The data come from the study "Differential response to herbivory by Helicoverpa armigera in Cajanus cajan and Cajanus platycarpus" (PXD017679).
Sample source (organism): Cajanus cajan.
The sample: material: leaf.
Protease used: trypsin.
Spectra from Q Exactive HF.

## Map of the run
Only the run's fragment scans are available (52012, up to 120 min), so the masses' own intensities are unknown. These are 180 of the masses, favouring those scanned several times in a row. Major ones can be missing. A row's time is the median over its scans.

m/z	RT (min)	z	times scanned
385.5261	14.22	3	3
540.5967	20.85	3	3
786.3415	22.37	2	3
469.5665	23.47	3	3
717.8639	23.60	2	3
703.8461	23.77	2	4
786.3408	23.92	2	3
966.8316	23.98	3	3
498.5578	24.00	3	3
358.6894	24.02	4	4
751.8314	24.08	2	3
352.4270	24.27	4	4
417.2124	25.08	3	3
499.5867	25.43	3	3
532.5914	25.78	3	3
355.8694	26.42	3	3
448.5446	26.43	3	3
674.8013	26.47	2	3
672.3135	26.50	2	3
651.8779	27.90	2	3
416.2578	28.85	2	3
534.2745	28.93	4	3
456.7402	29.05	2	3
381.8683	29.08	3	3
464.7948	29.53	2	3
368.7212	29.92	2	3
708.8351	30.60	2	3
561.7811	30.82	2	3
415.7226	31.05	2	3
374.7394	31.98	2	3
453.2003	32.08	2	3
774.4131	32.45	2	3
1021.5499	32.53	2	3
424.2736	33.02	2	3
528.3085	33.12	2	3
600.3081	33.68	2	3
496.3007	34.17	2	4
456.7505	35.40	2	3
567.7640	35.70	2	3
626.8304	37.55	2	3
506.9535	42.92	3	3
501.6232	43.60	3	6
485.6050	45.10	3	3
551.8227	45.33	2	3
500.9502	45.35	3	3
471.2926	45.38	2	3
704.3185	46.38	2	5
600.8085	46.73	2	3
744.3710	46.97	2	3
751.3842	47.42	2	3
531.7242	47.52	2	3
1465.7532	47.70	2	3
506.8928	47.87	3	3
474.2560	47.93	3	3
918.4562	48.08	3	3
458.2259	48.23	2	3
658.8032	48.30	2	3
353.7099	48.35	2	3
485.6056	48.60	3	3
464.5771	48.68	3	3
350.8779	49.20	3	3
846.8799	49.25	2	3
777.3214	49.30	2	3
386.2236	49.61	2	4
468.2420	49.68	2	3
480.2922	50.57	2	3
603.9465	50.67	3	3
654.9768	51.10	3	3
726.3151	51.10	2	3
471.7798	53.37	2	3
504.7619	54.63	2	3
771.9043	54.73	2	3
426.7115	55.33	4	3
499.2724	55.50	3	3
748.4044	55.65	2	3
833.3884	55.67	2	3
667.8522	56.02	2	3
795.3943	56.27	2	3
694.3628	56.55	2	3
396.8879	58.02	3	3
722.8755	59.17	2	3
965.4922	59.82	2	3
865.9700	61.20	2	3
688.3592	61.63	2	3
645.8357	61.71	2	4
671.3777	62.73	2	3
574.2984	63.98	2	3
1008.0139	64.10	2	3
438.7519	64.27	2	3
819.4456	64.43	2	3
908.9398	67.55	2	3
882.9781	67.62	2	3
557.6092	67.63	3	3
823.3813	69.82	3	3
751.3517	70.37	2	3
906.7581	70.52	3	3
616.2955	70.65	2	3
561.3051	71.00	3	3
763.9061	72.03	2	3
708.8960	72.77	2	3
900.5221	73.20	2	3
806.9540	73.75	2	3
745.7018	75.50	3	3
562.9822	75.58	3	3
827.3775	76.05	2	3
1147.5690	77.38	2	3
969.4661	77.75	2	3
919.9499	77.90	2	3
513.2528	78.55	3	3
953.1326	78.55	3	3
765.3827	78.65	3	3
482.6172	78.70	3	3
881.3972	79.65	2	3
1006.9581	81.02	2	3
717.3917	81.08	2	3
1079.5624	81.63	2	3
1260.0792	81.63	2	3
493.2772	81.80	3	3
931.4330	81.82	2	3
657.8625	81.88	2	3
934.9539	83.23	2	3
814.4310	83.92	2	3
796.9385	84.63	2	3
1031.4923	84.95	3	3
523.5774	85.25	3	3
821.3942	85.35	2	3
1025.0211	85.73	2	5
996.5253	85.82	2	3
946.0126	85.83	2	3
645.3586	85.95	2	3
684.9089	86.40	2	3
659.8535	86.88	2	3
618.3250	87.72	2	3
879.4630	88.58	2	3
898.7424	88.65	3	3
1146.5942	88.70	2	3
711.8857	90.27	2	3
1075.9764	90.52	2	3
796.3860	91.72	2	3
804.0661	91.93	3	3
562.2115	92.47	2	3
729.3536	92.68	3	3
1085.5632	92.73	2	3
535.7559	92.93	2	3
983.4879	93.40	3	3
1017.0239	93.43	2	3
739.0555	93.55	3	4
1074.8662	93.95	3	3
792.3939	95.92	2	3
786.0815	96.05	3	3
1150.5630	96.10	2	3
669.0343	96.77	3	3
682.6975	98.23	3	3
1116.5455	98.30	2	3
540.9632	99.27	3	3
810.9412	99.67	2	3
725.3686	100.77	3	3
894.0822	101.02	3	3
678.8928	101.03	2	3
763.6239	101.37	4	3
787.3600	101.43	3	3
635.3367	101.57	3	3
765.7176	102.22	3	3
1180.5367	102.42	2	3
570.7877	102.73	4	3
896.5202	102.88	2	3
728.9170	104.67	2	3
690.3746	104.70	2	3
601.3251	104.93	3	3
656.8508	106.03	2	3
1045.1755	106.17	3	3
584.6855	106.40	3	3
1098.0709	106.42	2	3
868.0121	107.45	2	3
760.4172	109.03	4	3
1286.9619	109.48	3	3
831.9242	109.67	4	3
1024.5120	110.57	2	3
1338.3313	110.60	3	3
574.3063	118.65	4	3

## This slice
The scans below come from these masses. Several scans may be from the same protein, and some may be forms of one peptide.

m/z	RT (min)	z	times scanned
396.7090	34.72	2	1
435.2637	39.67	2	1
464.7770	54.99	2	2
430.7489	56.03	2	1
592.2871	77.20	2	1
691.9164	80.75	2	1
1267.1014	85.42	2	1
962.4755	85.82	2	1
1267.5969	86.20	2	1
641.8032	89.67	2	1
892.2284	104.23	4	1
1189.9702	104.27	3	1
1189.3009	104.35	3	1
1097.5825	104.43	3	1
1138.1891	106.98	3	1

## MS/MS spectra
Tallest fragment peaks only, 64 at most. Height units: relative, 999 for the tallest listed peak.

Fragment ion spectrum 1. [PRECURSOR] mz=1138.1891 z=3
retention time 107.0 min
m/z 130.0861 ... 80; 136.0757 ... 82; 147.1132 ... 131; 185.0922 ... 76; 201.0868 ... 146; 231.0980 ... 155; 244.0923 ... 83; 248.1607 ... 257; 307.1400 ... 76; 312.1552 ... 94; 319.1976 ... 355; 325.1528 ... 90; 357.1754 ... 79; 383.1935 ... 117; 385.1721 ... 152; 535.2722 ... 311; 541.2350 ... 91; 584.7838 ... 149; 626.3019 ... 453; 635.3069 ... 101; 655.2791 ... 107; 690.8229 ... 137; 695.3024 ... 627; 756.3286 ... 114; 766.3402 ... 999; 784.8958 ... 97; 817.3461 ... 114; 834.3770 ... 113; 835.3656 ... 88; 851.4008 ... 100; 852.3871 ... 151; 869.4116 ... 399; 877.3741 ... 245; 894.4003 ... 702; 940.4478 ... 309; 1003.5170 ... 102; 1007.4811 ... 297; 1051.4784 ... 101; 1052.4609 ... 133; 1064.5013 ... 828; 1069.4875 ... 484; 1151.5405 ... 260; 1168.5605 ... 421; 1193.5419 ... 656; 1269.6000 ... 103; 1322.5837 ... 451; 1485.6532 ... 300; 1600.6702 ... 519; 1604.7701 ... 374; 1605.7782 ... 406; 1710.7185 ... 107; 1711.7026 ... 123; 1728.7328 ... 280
Suggested sequence: NPSNNQTIAEVTEATLQDYEEGLQAC(+57.02)SEATK selected as M+1 - very strong
From: aldehyde dehydrogenase (NAD(+)) (KK1_034839, A0A151RMA7)
Ion assignments: y1 = 147.1132 | y2 = 248.1607 | y3 = 319.1976 | y5 = 535.2722 | y6 = 695.3024 | y7 = 766.3402 | y8 = 894.4003 | y9 = 1007.4811 | y10 = 1064.5013 | y11 = 1193.5419 | y12 = 1322.5837 | y13 = 1485.6532 | y14 = 1600.6702 | y15 = 1728.7328 | b6 = 655.2791 | b7 = 756.3286 | b8 = 869.4116 | b9 = 940.4478 | b10 = 1069.4875 | b11 = 1168.5605 | b12 = 1269.6000 | y1-NH3 = 130.0861 | y8-NH3 = 877.3741 | y15-H2O = 1710.7185 | y15-NH3 = 1711.7026 | b8-H2O = 851.4008 | b8-NH3 = 852.3871 | b10-H2O = 1051.4784 | b10-NH3 = 1052.4609 | b11-NH3 = 1151.5405 | PS internal = 185.0922 | AE internal = 201.0868 | TE internal = 231.0980 | QD internal = 244.0923 | LQD internal = 357.1754 | PSNNQ internal = 541.2350 | Y immonium = 136.0757

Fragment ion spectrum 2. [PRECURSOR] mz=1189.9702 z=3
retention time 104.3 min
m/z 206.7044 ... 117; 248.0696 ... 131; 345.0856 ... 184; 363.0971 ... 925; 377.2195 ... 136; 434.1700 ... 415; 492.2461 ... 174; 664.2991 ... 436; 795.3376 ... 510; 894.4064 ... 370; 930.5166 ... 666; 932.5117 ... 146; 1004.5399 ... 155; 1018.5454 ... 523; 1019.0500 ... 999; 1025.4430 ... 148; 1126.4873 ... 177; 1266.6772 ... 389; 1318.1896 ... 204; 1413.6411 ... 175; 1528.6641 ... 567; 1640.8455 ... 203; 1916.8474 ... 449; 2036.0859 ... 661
Suggested sequence: FKTLEEAIALNNSVPQGLSSSIFTQRPETIFK selected as M+2 - weak
From: aldehyde dehydrogenase (NAD(+)) (KK1_034839, A0A151RMA7), if the peptide is right
Ion assignments: y10 = 1266.6772 | y18 = 2036.0859 | y18++ = 1018.5454 | b3 = 377.2195 | b8 = 932.5117 | y18++ 13C = 1019.0500

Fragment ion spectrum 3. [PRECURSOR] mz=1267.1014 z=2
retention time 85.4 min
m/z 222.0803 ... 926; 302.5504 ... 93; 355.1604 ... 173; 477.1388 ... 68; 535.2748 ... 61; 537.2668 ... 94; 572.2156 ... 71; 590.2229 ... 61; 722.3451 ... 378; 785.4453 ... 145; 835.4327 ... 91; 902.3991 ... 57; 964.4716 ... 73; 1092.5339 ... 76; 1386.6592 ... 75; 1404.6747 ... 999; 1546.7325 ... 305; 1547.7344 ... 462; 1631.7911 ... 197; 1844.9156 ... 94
Suggested sequence: GSDC(+57.02)GIVNVNIPTNGAEIGGAFGGEK - strong
From: aldehyde dehydrogenase (NAD(+)) (KK1_034839, A0A151RMA7)
Ion assignments: y5 = 537.2668 | y8 = 722.3451 | y9 = 835.4327 | y10 = 964.4716 | y12 = 1092.5339 | y15 = 1404.6747 | y17 = 1631.7911 | y19 = 1844.9156 | b5 = 477.1388 | b6 = 590.2229 | b9 = 902.3991 | y15-H2O = 1386.6592 | b6-H2O = 572.2156

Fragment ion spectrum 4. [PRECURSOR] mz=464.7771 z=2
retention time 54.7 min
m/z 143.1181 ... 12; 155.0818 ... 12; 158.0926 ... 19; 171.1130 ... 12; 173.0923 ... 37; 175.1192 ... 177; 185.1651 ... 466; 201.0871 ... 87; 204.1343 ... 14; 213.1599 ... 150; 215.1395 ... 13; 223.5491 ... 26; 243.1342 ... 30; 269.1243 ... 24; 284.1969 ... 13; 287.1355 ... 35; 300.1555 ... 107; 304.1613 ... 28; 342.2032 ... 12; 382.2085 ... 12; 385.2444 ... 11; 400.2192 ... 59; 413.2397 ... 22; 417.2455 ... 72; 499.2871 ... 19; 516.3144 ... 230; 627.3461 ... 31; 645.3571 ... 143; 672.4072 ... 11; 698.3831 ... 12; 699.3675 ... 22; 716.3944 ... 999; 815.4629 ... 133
Suggested sequence: LVAEVLER - very strong
From: aldehyde dehydrogenase (NAD(+)) (KK1_034839, A0A151RMA7)
Ion assignments: y1 = 175.1192 | y2 = 304.1613 | y3 = 417.2455 | y4 = 516.3144 | y5 = 645.3571 | y6 = 716.3944 | y7 = 815.4629 | b2 = 213.1599 | b3 = 284.1969 | b4 = 413.2397 | y1-NH3 = 158.0926 | y2-NH3 = 287.1355 | y3-NH3 = 400.2192 | y4-NH3 = 499.2871 | y5-H2O = 627.3461 | y6-H2O = 698.3831 | y6-NH3 = 699.3675 | a2 = 185.1651 | a4 = 385.2444 | VA-CO internal = 143.1181 | VA internal = 171.1130 | AE-CO internal = 173.0923 | AE internal = 201.0871 | LE-CO internal = 215.1395 | LE internal = 243.1342 | VAE internal = 300.1555 | EVL internal = 342.2032

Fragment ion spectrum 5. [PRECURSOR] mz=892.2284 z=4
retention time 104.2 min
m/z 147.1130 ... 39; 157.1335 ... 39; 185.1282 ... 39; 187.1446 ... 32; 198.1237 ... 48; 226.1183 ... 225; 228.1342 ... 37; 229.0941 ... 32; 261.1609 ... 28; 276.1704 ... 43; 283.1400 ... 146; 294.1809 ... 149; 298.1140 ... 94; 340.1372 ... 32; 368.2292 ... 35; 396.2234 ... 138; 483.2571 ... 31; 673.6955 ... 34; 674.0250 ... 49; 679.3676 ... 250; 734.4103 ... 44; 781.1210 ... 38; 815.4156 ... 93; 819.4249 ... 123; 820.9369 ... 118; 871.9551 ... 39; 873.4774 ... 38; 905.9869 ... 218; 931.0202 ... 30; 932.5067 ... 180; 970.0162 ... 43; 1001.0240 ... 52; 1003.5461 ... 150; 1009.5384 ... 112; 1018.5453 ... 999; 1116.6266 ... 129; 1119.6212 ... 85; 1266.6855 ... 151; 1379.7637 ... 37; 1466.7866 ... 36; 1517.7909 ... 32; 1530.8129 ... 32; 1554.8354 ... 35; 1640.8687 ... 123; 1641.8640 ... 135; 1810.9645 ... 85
Suggested sequence: FKTLEEAIALNNSVPQGLSSSIFTQRPETIFK - very strong
From: aldehyde dehydrogenase (NAD(+)) (KK1_034839, A0A151RMA7)
Ion assignments: y1 = 147.1130 | y2 = 294.1809 | y6 = 734.4103 | y9 = 1119.6212 | y10 = 1266.6855 | y11 = 1379.7637 | y12 = 1466.7866 | y14 = 1640.8687 | y14++ = 820.9369 | y16 = 1810.9645 | y16++ = 905.9869 | y17++ = 970.0162 | y18++ = 1018.5453 | y18+++ = 679.3676 | b2 = 276.1704 | b7 = 819.4249 | b8 = 932.5067 | b9 = 1003.5461 | b10 = 1116.6266 | b14 = 1530.8129 | y7-NH3 = 873.4774 | y18-H2O++ = 1009.5384 | AI-CO internal = 157.1335 | AI internal = 185.1282 | PQ-CO internal = 198.1237 | PQ internal = 226.1183 | LN internal = 228.1342 | NN internal = 229.0941 | IF internal = 261.1609 | PQG internal = 283.1400 | PQGL internal = 396.2234 | PQGLS internal = 483.2571 | y14 13C = 1641.8640

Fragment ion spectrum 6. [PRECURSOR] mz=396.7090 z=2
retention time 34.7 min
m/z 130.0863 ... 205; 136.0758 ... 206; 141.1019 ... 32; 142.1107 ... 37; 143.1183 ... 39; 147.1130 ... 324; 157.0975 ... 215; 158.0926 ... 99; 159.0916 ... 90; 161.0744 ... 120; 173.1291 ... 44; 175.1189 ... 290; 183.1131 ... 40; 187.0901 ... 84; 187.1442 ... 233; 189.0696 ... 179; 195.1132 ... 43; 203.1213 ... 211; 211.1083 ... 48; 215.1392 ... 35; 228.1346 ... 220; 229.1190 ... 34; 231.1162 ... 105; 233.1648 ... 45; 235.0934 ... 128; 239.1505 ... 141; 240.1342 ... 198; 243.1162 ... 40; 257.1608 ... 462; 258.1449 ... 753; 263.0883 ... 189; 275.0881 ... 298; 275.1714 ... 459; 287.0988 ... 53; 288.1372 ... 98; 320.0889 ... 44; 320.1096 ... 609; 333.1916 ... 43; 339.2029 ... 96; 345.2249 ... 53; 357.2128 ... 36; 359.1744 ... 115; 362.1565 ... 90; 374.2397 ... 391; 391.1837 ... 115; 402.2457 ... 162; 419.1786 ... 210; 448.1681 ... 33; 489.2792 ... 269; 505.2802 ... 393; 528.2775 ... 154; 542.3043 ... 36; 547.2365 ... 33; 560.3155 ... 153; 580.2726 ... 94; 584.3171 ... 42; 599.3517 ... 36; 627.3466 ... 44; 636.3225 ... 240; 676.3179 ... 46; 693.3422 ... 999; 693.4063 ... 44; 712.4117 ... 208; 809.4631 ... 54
Suggested sequence: VGMMVQK - very strong
From: aldehyde dehydrogenase (NAD(+)) (KK1_034839, A0A151RMA7)
Ion assignments: y1 = 147.1130 | y2 = 275.1714 | y3 = 374.2397 | y4 = 505.2802 | y5 = 636.3225 | y6 = 693.3422 | b2 = 157.0975 | b3 = 288.1372 | b4 = 419.1786 | y1-NH3 = 130.0863 | y2-H2O = 257.1608 | y2-NH3 = 258.1449 | y3-NH3 = 357.2128 | y6-NH3 = 676.3179 | a4 = 391.1837 | GM-CO internal = 161.0744 | GM internal = 189.0696 | MV-CO internal = 203.1213 | VQ internal = 228.1346 | MV internal = 231.1162 | MM-CO internal = 235.0934 | MM internal = 263.0883 | GMM internal = 320.1096 | MVQ internal = 359.1744 | MMV internal = 362.1565

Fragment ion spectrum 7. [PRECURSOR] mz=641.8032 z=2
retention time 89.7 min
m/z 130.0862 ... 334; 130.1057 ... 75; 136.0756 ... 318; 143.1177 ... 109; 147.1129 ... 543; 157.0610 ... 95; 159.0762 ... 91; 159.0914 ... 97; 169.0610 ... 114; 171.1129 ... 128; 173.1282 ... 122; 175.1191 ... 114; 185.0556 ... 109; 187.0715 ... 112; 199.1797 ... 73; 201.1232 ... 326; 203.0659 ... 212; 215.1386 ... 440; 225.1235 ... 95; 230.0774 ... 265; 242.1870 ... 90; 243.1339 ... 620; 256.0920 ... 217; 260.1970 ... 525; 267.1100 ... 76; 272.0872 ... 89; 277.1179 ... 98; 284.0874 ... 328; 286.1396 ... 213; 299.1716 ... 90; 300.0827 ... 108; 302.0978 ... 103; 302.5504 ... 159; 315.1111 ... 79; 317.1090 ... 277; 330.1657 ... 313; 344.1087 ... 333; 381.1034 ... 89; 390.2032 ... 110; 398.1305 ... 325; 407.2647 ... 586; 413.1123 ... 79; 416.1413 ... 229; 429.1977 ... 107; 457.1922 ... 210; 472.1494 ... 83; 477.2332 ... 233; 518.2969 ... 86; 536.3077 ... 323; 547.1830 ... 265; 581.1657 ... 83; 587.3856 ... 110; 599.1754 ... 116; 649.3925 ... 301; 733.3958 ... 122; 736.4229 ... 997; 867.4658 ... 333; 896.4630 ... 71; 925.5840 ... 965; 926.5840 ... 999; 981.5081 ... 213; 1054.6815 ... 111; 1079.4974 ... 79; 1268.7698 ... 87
Suggested sequence: (+42.01)-GSDNMSLEFLK - very strong
From: aldehyde dehydrogenase (NAD(+)) (KK1_034839, A0A151RMA7)
Ion assignments: y1 = 147.1129 | y2 = 260.1970 | y3 = 407.2647 | y4 = 536.3077 | y5 = 649.3925 | y6 = 736.4229 | y7 = 867.4658 | y8 = 981.5081 | b2 = 187.0715 | b3 = 302.0978 | b4 = 416.1413 | b5 = 547.1830 | y1-NH3 = 130.0862 | y2-H2O = 242.1870 | y4-H2O = 518.2969 | b2-H2O = 169.0610 | b3-H2O = 284.0874 | b4-H2O = 398.1305 | a2 = 159.0762 | SDN internal = 317.1090 | SLE internal = 330.1657 | LEF internal = 390.2032 | SLEF internal = 477.2332

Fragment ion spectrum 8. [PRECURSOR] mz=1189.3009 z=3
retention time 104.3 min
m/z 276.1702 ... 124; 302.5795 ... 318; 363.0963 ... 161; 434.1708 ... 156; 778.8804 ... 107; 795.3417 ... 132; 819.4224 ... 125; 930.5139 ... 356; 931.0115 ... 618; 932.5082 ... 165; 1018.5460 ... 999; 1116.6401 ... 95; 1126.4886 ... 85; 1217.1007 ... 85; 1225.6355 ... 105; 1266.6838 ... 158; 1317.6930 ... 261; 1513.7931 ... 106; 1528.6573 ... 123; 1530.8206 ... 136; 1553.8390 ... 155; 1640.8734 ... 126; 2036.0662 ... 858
Same neutral mass as scan 5, in a different charge state and at about the same time. Recurring here: that scan's b2, b7, b8, b10, b14, y10, y14 and y18++.
Suggested sequence: FKTLEEAIALNNSVPQGLSSSIFTQRPETIFK - strong
From: aldehyde dehydrogenase (NAD(+)) (KK1_034839, A0A151RMA7)
Ion assignments: y10 = 1266.6838 | y13 = 1553.8390 | y14 = 1640.8734 | y18 = 2036.0662 | y18++ = 1018.5460 | y22++ = 1225.6355 | y24++ = 1317.6930 | b2 = 276.1702 | b7 = 819.4224 | b8 = 932.5082 | b10 = 1116.6401 | b14 = 1530.8206 | b14-NH3 = 1513.7931

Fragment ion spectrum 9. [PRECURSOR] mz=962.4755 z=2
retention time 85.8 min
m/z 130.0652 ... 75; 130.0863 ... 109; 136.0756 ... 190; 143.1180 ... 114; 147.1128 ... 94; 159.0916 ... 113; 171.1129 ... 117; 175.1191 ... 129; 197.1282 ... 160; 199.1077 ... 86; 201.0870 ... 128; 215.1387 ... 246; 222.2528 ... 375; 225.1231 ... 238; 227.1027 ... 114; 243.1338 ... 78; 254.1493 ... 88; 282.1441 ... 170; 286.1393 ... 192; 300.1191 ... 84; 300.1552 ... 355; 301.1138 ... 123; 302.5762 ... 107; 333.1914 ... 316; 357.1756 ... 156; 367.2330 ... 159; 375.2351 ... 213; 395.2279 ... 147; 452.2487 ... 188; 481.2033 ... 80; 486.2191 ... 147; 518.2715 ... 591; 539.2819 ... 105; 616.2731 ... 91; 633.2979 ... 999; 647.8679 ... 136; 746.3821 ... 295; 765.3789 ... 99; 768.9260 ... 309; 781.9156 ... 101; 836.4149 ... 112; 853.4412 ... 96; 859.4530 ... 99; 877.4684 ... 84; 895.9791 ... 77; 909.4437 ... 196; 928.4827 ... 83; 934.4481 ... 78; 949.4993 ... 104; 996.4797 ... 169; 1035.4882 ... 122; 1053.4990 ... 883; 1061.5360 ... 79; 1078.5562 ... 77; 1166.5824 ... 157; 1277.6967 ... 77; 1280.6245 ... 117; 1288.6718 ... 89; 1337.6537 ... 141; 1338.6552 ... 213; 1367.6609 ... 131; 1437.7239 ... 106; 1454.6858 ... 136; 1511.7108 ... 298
Suggested sequence: EIGLGSSNIGSYIN(+0.98)GQWK - very strong
From: aldehyde dehydrogenase (NAD(+)) (KK1_034839, A0A151RMA7)
Ion assignments: y1 = 147.1128 | y2 = 333.1914 | y4 = 518.2715 | y5 = 633.2979 | y6 = 746.3821 | y7 = 909.4437 | y8 = 996.4797 | y9 = 1053.4990 | y10 = 1166.5824 | y11 = 1280.6245 | y12 = 1367.6609 | y13 = 1454.6858 | y14 = 1511.7108 | b2 = 243.1338 | b3 = 300.1552 | y1-NH3 = 130.0863 | y5-NH3 = 616.2731 | y9-H2O = 1035.4882 | b2-H2O = 225.1231 | b3-H2O = 282.1441 | b4-H2O = 395.2279 | b5-H2O = 452.2487 | b6-H2O = 539.2819 | b9-H2O = 853.4412 | a2 = 215.1387 | IG-CO internal = 143.1180 | IG internal = 171.1129 | IN(+0.98)G internal = 286.1393 | N(+0.98)GQ internal = 301.1138 | Y immonium = 136.0756 | W immonium = 159.0916

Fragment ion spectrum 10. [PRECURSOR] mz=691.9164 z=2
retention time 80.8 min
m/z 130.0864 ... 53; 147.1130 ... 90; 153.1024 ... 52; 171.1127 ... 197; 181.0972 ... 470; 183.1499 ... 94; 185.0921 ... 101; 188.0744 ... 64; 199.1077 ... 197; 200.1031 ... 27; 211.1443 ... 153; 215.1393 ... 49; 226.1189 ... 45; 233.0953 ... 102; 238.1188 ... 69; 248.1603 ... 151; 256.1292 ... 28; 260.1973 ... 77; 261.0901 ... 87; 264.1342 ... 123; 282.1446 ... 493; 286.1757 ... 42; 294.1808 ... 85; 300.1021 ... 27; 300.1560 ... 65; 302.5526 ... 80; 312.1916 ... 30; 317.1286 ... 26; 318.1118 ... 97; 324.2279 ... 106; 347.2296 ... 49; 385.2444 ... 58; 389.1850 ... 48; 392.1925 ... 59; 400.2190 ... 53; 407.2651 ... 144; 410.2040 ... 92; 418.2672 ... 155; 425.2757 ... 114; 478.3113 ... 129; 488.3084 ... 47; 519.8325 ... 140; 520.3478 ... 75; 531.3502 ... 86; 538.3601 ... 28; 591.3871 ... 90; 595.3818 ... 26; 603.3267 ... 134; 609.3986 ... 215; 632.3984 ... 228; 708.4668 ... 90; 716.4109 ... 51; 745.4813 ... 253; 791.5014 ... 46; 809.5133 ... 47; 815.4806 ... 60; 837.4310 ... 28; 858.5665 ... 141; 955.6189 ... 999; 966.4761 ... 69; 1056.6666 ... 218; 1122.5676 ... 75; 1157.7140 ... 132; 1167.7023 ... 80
Suggested sequence: GAPTTPLITIAVTK - very strong
From: aldehyde dehydrogenase (NAD(+)) (KK1_034839, A0A151RMA7)
Ion assignments: y1 = 147.1130 | y2 = 248.1603 | y3 = 347.2296 | y4 = 418.2672 | y5 = 531.3502 | y6 = 632.3984 | y7 = 745.4813 | y8 = 858.5665 | y9 = 955.6189 | y9++ = 478.3113 | y10 = 1056.6666 | y11 = 1157.7140 | b3 = 226.1189 | y1-NH3 = 130.0864 | y10-H2O++ = 519.8325 | b5-H2O = 410.2040 | PTT-H2O internal = 282.1446 | TIA internal = 286.1757 | TPL-H2O internal = 294.1808 | PTT internal = 300.1560 | TPL internal = 312.1916 | PLI internal = 324.2279 | TIAV internal = 385.2444 | TPLI internal = 425.2757 | PLITI internal = 538.3601 | PLITIA internal = 609.3986

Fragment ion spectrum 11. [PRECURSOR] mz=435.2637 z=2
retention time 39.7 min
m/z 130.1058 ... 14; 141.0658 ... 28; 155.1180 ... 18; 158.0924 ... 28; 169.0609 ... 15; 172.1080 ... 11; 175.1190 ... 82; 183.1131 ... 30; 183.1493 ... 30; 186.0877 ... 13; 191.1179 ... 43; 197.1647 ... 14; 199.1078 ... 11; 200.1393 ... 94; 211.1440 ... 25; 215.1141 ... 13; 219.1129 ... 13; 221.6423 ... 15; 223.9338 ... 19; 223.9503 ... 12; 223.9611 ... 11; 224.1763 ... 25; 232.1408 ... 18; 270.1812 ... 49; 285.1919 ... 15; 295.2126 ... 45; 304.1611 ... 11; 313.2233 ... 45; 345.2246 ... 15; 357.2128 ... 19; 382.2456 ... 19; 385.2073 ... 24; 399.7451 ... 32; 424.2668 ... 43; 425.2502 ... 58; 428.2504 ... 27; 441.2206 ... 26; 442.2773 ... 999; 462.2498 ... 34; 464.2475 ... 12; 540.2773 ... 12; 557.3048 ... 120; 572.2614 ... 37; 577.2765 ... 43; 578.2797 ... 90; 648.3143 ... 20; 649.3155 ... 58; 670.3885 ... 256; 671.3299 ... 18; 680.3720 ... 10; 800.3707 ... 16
Suggested sequence: AKLDPLGR - very strong
From: aldehyde dehydrogenase (NAD(+)) (KK1_034839, A0A151RMA7)
Ion assignments: y1 = 175.1190 | y2 = 232.1408 | y3 = 345.2246 | y4 = 442.2773 | y4++ = 221.6423 | y5 = 557.3048 | y6 = 670.3885 | y7++ = 399.7451 | b2 = 200.1393 | b3 = 313.2233 | b4 = 428.2504 | y1-NH3 = 158.0924 | y2-NH3 = 215.1141 | y4-H2O = 424.2668 | y4-NH3 = 425.2502 | y5-NH3 = 540.2773 | b2-NH3 = 183.1131 | b3-H2O = 295.2126 | PL-CO internal = 183.1493 | PL internal = 211.1440 | KLD internal = 357.2128

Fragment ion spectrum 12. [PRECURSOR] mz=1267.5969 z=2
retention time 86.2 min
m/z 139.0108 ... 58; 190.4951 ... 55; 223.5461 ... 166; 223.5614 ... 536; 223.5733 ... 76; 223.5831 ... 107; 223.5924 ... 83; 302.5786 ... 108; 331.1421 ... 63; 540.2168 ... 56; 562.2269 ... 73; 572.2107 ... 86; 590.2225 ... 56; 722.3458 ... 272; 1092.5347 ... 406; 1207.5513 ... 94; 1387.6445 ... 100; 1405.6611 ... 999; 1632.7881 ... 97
Compared with scan 3, the neutral mass is about 0.99 Da heavier. The peaks in common include scan 3's b6, y8 and y12. Shifted by that mass: that scan's y15 to 1405.6611, y17 to 1632.7881.
Suggested sequence: GSDC(+57.02)GIVNVNIPTN(+0.98)GAEIGGAFGGEK - weak
From: aldehyde dehydrogenase (NAD(+)) (KK1_034839, A0A151RMA7), if the peptide is right
Ion assignments: y8 = 722.3458 | y12 = 1092.5347 | y13 = 1207.5513 | y15 = 1405.6611 | y17 = 1632.7881 | b6 = 590.2225 | y15-H2O = 1387.6445 | b6-H2O = 572.2107 | a6 = 562.2269 | C(+57.02)GI internal = 331.1421

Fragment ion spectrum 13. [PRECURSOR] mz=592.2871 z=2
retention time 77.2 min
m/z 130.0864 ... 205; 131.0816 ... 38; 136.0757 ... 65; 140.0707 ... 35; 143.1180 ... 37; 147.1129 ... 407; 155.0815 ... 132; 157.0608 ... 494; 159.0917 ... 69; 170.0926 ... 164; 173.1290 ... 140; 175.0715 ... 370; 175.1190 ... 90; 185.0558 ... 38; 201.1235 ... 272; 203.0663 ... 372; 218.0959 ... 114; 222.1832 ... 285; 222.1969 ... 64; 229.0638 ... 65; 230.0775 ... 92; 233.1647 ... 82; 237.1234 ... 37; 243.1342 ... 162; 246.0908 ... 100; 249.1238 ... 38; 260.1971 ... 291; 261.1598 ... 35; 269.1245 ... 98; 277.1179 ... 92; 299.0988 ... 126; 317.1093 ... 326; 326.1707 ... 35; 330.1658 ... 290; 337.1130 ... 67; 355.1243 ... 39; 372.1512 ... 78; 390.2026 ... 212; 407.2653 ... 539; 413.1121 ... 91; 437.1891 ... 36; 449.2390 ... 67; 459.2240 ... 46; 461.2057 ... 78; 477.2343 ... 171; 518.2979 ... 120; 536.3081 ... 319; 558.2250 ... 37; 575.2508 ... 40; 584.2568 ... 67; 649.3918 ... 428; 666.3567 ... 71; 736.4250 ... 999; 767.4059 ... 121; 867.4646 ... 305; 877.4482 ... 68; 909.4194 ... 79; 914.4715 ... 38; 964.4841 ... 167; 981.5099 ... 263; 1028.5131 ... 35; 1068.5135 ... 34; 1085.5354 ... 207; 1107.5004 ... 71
Compared with scan 7, the neutral mass is about 99.03 Da lighter. Recurring here: scan 7's y1, y2, y3, y4, y5, y6, y7 and y8. Moved by the same mass: scan 7's b3 to 203.0663 (b2 here), b4 to 317.1093 (b3 here).
Suggested sequence: SDNMSLEFLK - very strong
From: aldehyde dehydrogenase (NAD(+)) (KK1_034839, A0A151RMA7)
Ion assignments: y1 = 147.1129 | y2 = 260.1971 | y3 = 407.2653 | y4 = 536.3081 | y5 = 649.3918 | y6 = 736.4250 | y7 = 867.4646 | y8 = 981.5099 | b2 = 203.0663 | b3 = 317.1093 | y1-NH3 = 130.0864 | y4-H2O = 518.2979 | y8-NH3 = 964.4841 | b2-H2O = 185.0558 | b3-H2O = 299.0988 | a2 = 175.0715 | SL-CO internal = 173.1290 | SL internal = 201.1235 | NM-CO internal = 218.0959 | DN internal = 230.0775 | FL-CO internal = 233.1647 | LE internal = 243.1342 | NM internal = 246.0908 | EF-CO internal = 249.1238 | FL internal = 261.1598 | EF internal = 277.1179 | SLE internal = 330.1658 | LEF internal = 390.2026 | MSLE internal = 461.2057 | SLEF internal = 477.2343

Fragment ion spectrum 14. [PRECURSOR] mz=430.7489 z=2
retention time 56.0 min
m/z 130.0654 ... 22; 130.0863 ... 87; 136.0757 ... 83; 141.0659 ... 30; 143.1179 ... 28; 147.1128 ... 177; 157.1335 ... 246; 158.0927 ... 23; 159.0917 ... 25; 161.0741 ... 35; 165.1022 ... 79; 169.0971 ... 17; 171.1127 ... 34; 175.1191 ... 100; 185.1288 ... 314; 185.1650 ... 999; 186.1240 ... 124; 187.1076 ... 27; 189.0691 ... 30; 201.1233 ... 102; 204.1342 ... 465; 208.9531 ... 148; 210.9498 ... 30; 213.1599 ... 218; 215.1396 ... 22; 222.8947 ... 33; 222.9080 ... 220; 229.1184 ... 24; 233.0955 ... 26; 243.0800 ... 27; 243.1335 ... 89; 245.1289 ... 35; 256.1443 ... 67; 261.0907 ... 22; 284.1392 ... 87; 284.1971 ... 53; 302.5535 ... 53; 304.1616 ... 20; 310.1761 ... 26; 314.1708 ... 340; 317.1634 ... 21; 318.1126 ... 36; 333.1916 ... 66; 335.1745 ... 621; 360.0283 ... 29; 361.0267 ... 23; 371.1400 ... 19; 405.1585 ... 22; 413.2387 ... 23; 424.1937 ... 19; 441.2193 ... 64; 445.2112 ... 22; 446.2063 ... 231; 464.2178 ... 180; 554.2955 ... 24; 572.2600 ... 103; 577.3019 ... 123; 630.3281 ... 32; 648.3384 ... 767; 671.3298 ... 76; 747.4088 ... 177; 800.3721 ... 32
Suggested sequence: LVALEMGK - very strong
From: aldehyde dehydrogenase (NAD(+)) (KK1_034839, A0A151RMA7)
Ion assignments: y1 = 147.1128 | y2 = 204.1342 | y3 = 335.1745 | y4 = 464.2178 | y5 = 577.3019 | y6 = 648.3384 | y7 = 747.4088 | b2 = 213.1599 | b3 = 284.1971 | y1-NH3 = 130.0863 | y2-H2O = 186.1240 | y2-NH3 = 187.1076 | y3-H2O = 317.1634 | y4-H2O = 446.2063 | y6-H2O = 630.3281 | a2 = 185.1650 | VA-CO internal = 143.1179 | AL-CO internal = 157.1335 | MG-CO internal = 161.0741 | VA internal = 171.1127 | AL internal = 185.1288 | MG internal = 189.0691 | LE-CO internal = 215.1396 | EM-CO internal = 233.0955 | EM-H2O internal = 243.0800 | LE internal = 243.1335 | EM internal = 261.0907 | ALE internal = 314.1708 | EMG internal = 318.1126 | VALE internal = 413.2387 | ALEM internal = 445.2112

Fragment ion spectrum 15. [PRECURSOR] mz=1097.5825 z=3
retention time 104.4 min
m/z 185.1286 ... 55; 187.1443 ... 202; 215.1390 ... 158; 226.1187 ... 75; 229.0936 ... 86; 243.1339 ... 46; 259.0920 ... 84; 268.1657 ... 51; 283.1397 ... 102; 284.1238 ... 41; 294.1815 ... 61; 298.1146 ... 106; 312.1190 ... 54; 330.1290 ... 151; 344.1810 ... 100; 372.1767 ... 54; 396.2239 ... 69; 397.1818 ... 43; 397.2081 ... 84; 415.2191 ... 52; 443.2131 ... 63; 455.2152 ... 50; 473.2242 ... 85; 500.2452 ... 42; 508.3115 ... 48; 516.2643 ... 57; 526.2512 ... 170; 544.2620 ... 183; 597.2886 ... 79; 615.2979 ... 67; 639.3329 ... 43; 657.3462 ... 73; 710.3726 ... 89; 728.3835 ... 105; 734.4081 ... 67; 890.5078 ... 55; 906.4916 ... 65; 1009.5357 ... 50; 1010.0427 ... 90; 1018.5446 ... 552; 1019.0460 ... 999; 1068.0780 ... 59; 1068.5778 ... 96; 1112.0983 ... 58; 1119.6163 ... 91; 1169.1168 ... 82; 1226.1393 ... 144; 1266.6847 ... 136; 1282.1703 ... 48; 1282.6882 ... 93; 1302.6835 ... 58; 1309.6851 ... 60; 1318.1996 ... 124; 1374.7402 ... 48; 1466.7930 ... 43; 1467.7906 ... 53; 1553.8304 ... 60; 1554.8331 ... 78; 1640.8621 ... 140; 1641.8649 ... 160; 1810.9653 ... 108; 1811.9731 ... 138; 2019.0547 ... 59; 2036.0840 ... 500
Against scan 8, the neutral mass is about 275.16 Da lighter. The peaks in common include that scan's y10, y13, y14, y18 and y18++. Shifted by that mass: scan 8's b7 to 544.2620 (b5 here), b8 to 657.3462 (b6 here).
Suggested sequence: TLEEAIALNNSVPQGLSSSIFTQRPETIFK - very strong
From: aldehyde dehydrogenase (NAD(+)) (KK1_034839, A0A151RMA7)
Ion assignments: y2 = 294.1815 | y4 = 508.3115 | y6 = 734.4081 | y7 = 890.5078 | y9 = 1119.6163 | y10 = 1266.6847 | y12 = 1466.7930 | y13 = 1553.8304 | y14 = 1640.8621 | y16 = 1810.9653 | y18 = 2036.0840 | y18++ = 1018.5446 | y19++ = 1068.0780 | y23++ = 1282.1703 | b2 = 215.1390 | b3 = 344.1810 | b4 = 473.2242 | b5 = 544.2620 | b6 = 657.3462 | b7 = 728.3835 | y18-NH3 = 2019.0547 | y18-H2O++ = 1009.5357 | b4-H2O = 455.2152 | b5-H2O = 526.2512 | b6-H2O = 639.3329 | b7-H2O = 710.3726 | a2 = 187.1443 | a5 = 516.2643 | AI internal = 185.1286 | PQ internal = 226.1187 | NN internal = 229.0936 | LE internal = 243.1339 | EE internal = 259.0920 | PQG internal = 283.1397 | EEA-H2O internal = 312.1190 | EEA internal = 330.1290 | LEE internal = 372.1767 | PQGL internal = 396.2239 | LEEA internal = 443.2131 | y18-H2O++ 13C = 1010.0427 | y18++ 13C = 1019.0460 | y19++ 13C = 1068.5778 | y12 13C = 1467.7906 | y13 13C = 1554.8331 | y14 13C = 1641.8649 | y16 13C = 1811.9731

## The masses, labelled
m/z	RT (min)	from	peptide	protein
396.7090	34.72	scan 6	VGMMVQK	aldehyde dehydrogenase (NAD(+)) (A0A151RMA7)
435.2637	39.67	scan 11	AKLDPLGR	aldehyde dehydrogenase (NAD(+)) (A0A151RMA7)
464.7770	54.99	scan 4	LVAEVLER	aldehyde dehydrogenase (NAD(+)) (A0A151RMA7)
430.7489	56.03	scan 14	LVALEMGK	aldehyde dehydrogenase (NAD(+)) (A0A151RMA7)
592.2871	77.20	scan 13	SDNMSLEFLK	aldehyde dehydrogenase (NAD(+)) (A0A151RMA7)
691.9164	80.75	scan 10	GAPTTPLITIAVTK	aldehyde dehydrogenase (NAD(+)) (A0A151RMA7)
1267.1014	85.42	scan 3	GSDC(+57.02)GIVNVNIPTNGAEIGGAFGGEK	aldehyde dehydrogenase (NAD(+)) (A0A151RMA7)
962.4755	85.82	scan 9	EIGLGSSNIGSYIN(+0.98)GQWK	aldehyde dehydrogenase (NAD(+)) (A0A151RMA7)
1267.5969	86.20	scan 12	GSDC(+57.02)GIVNVNIPTN(+0.98)GAEIGGAFGGEK (uncertain)	aldehyde dehydrogenase (NAD(+)) (A0A151RMA7), if the peptide is right
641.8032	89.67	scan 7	(+42.01)-GSDNMSLEFLK	aldehyde dehydrogenase (NAD(+)) (A0A151RMA7)
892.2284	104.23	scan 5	FKTLEEAIALNNSVPQGLSSSIFTQRPETIFK	aldehyde dehydrogenase (NAD(+)) (A0A151RMA7)
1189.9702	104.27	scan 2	FKTLEEAIALNNSVPQGLSSSIFTQRPETIFK selected as M+2 (uncertain)	aldehyde dehydrogenase (NAD(+)) (A0A151RMA7), if the peptide is right
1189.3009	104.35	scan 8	FKTLEEAIALNNSVPQGLSSSIFTQRPETIFK	aldehyde dehydrogenase (NAD(+)) (A0A151RMA7)
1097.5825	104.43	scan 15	TLEEAIALNNSVPQGLSSSIFTQRPETIFK	aldehyde dehydrogenase (NAD(+)) (A0A151RMA7)
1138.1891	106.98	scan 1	NPSNNQTIAEVTEATLQDYEEGLQAC(+57.02)SEATK selected as M+1	aldehyde dehydrogenase (NAD(+)) (A0A151RMA7)

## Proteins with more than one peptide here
- Scans 1, 3, 4, 5, 6, 7, 8, 9, 10, 11, 13, 14 and 15: 12 peptides of aldehyde dehydrogenase (NAD(+)) (KK1_034839, A0A151RMA7). These scans cover residues 2-30, 40-70, 93-108, 189-210, 248-254, 372-403 and 409-434 of its 473 residues. Scans 2 and 12 may belong here too.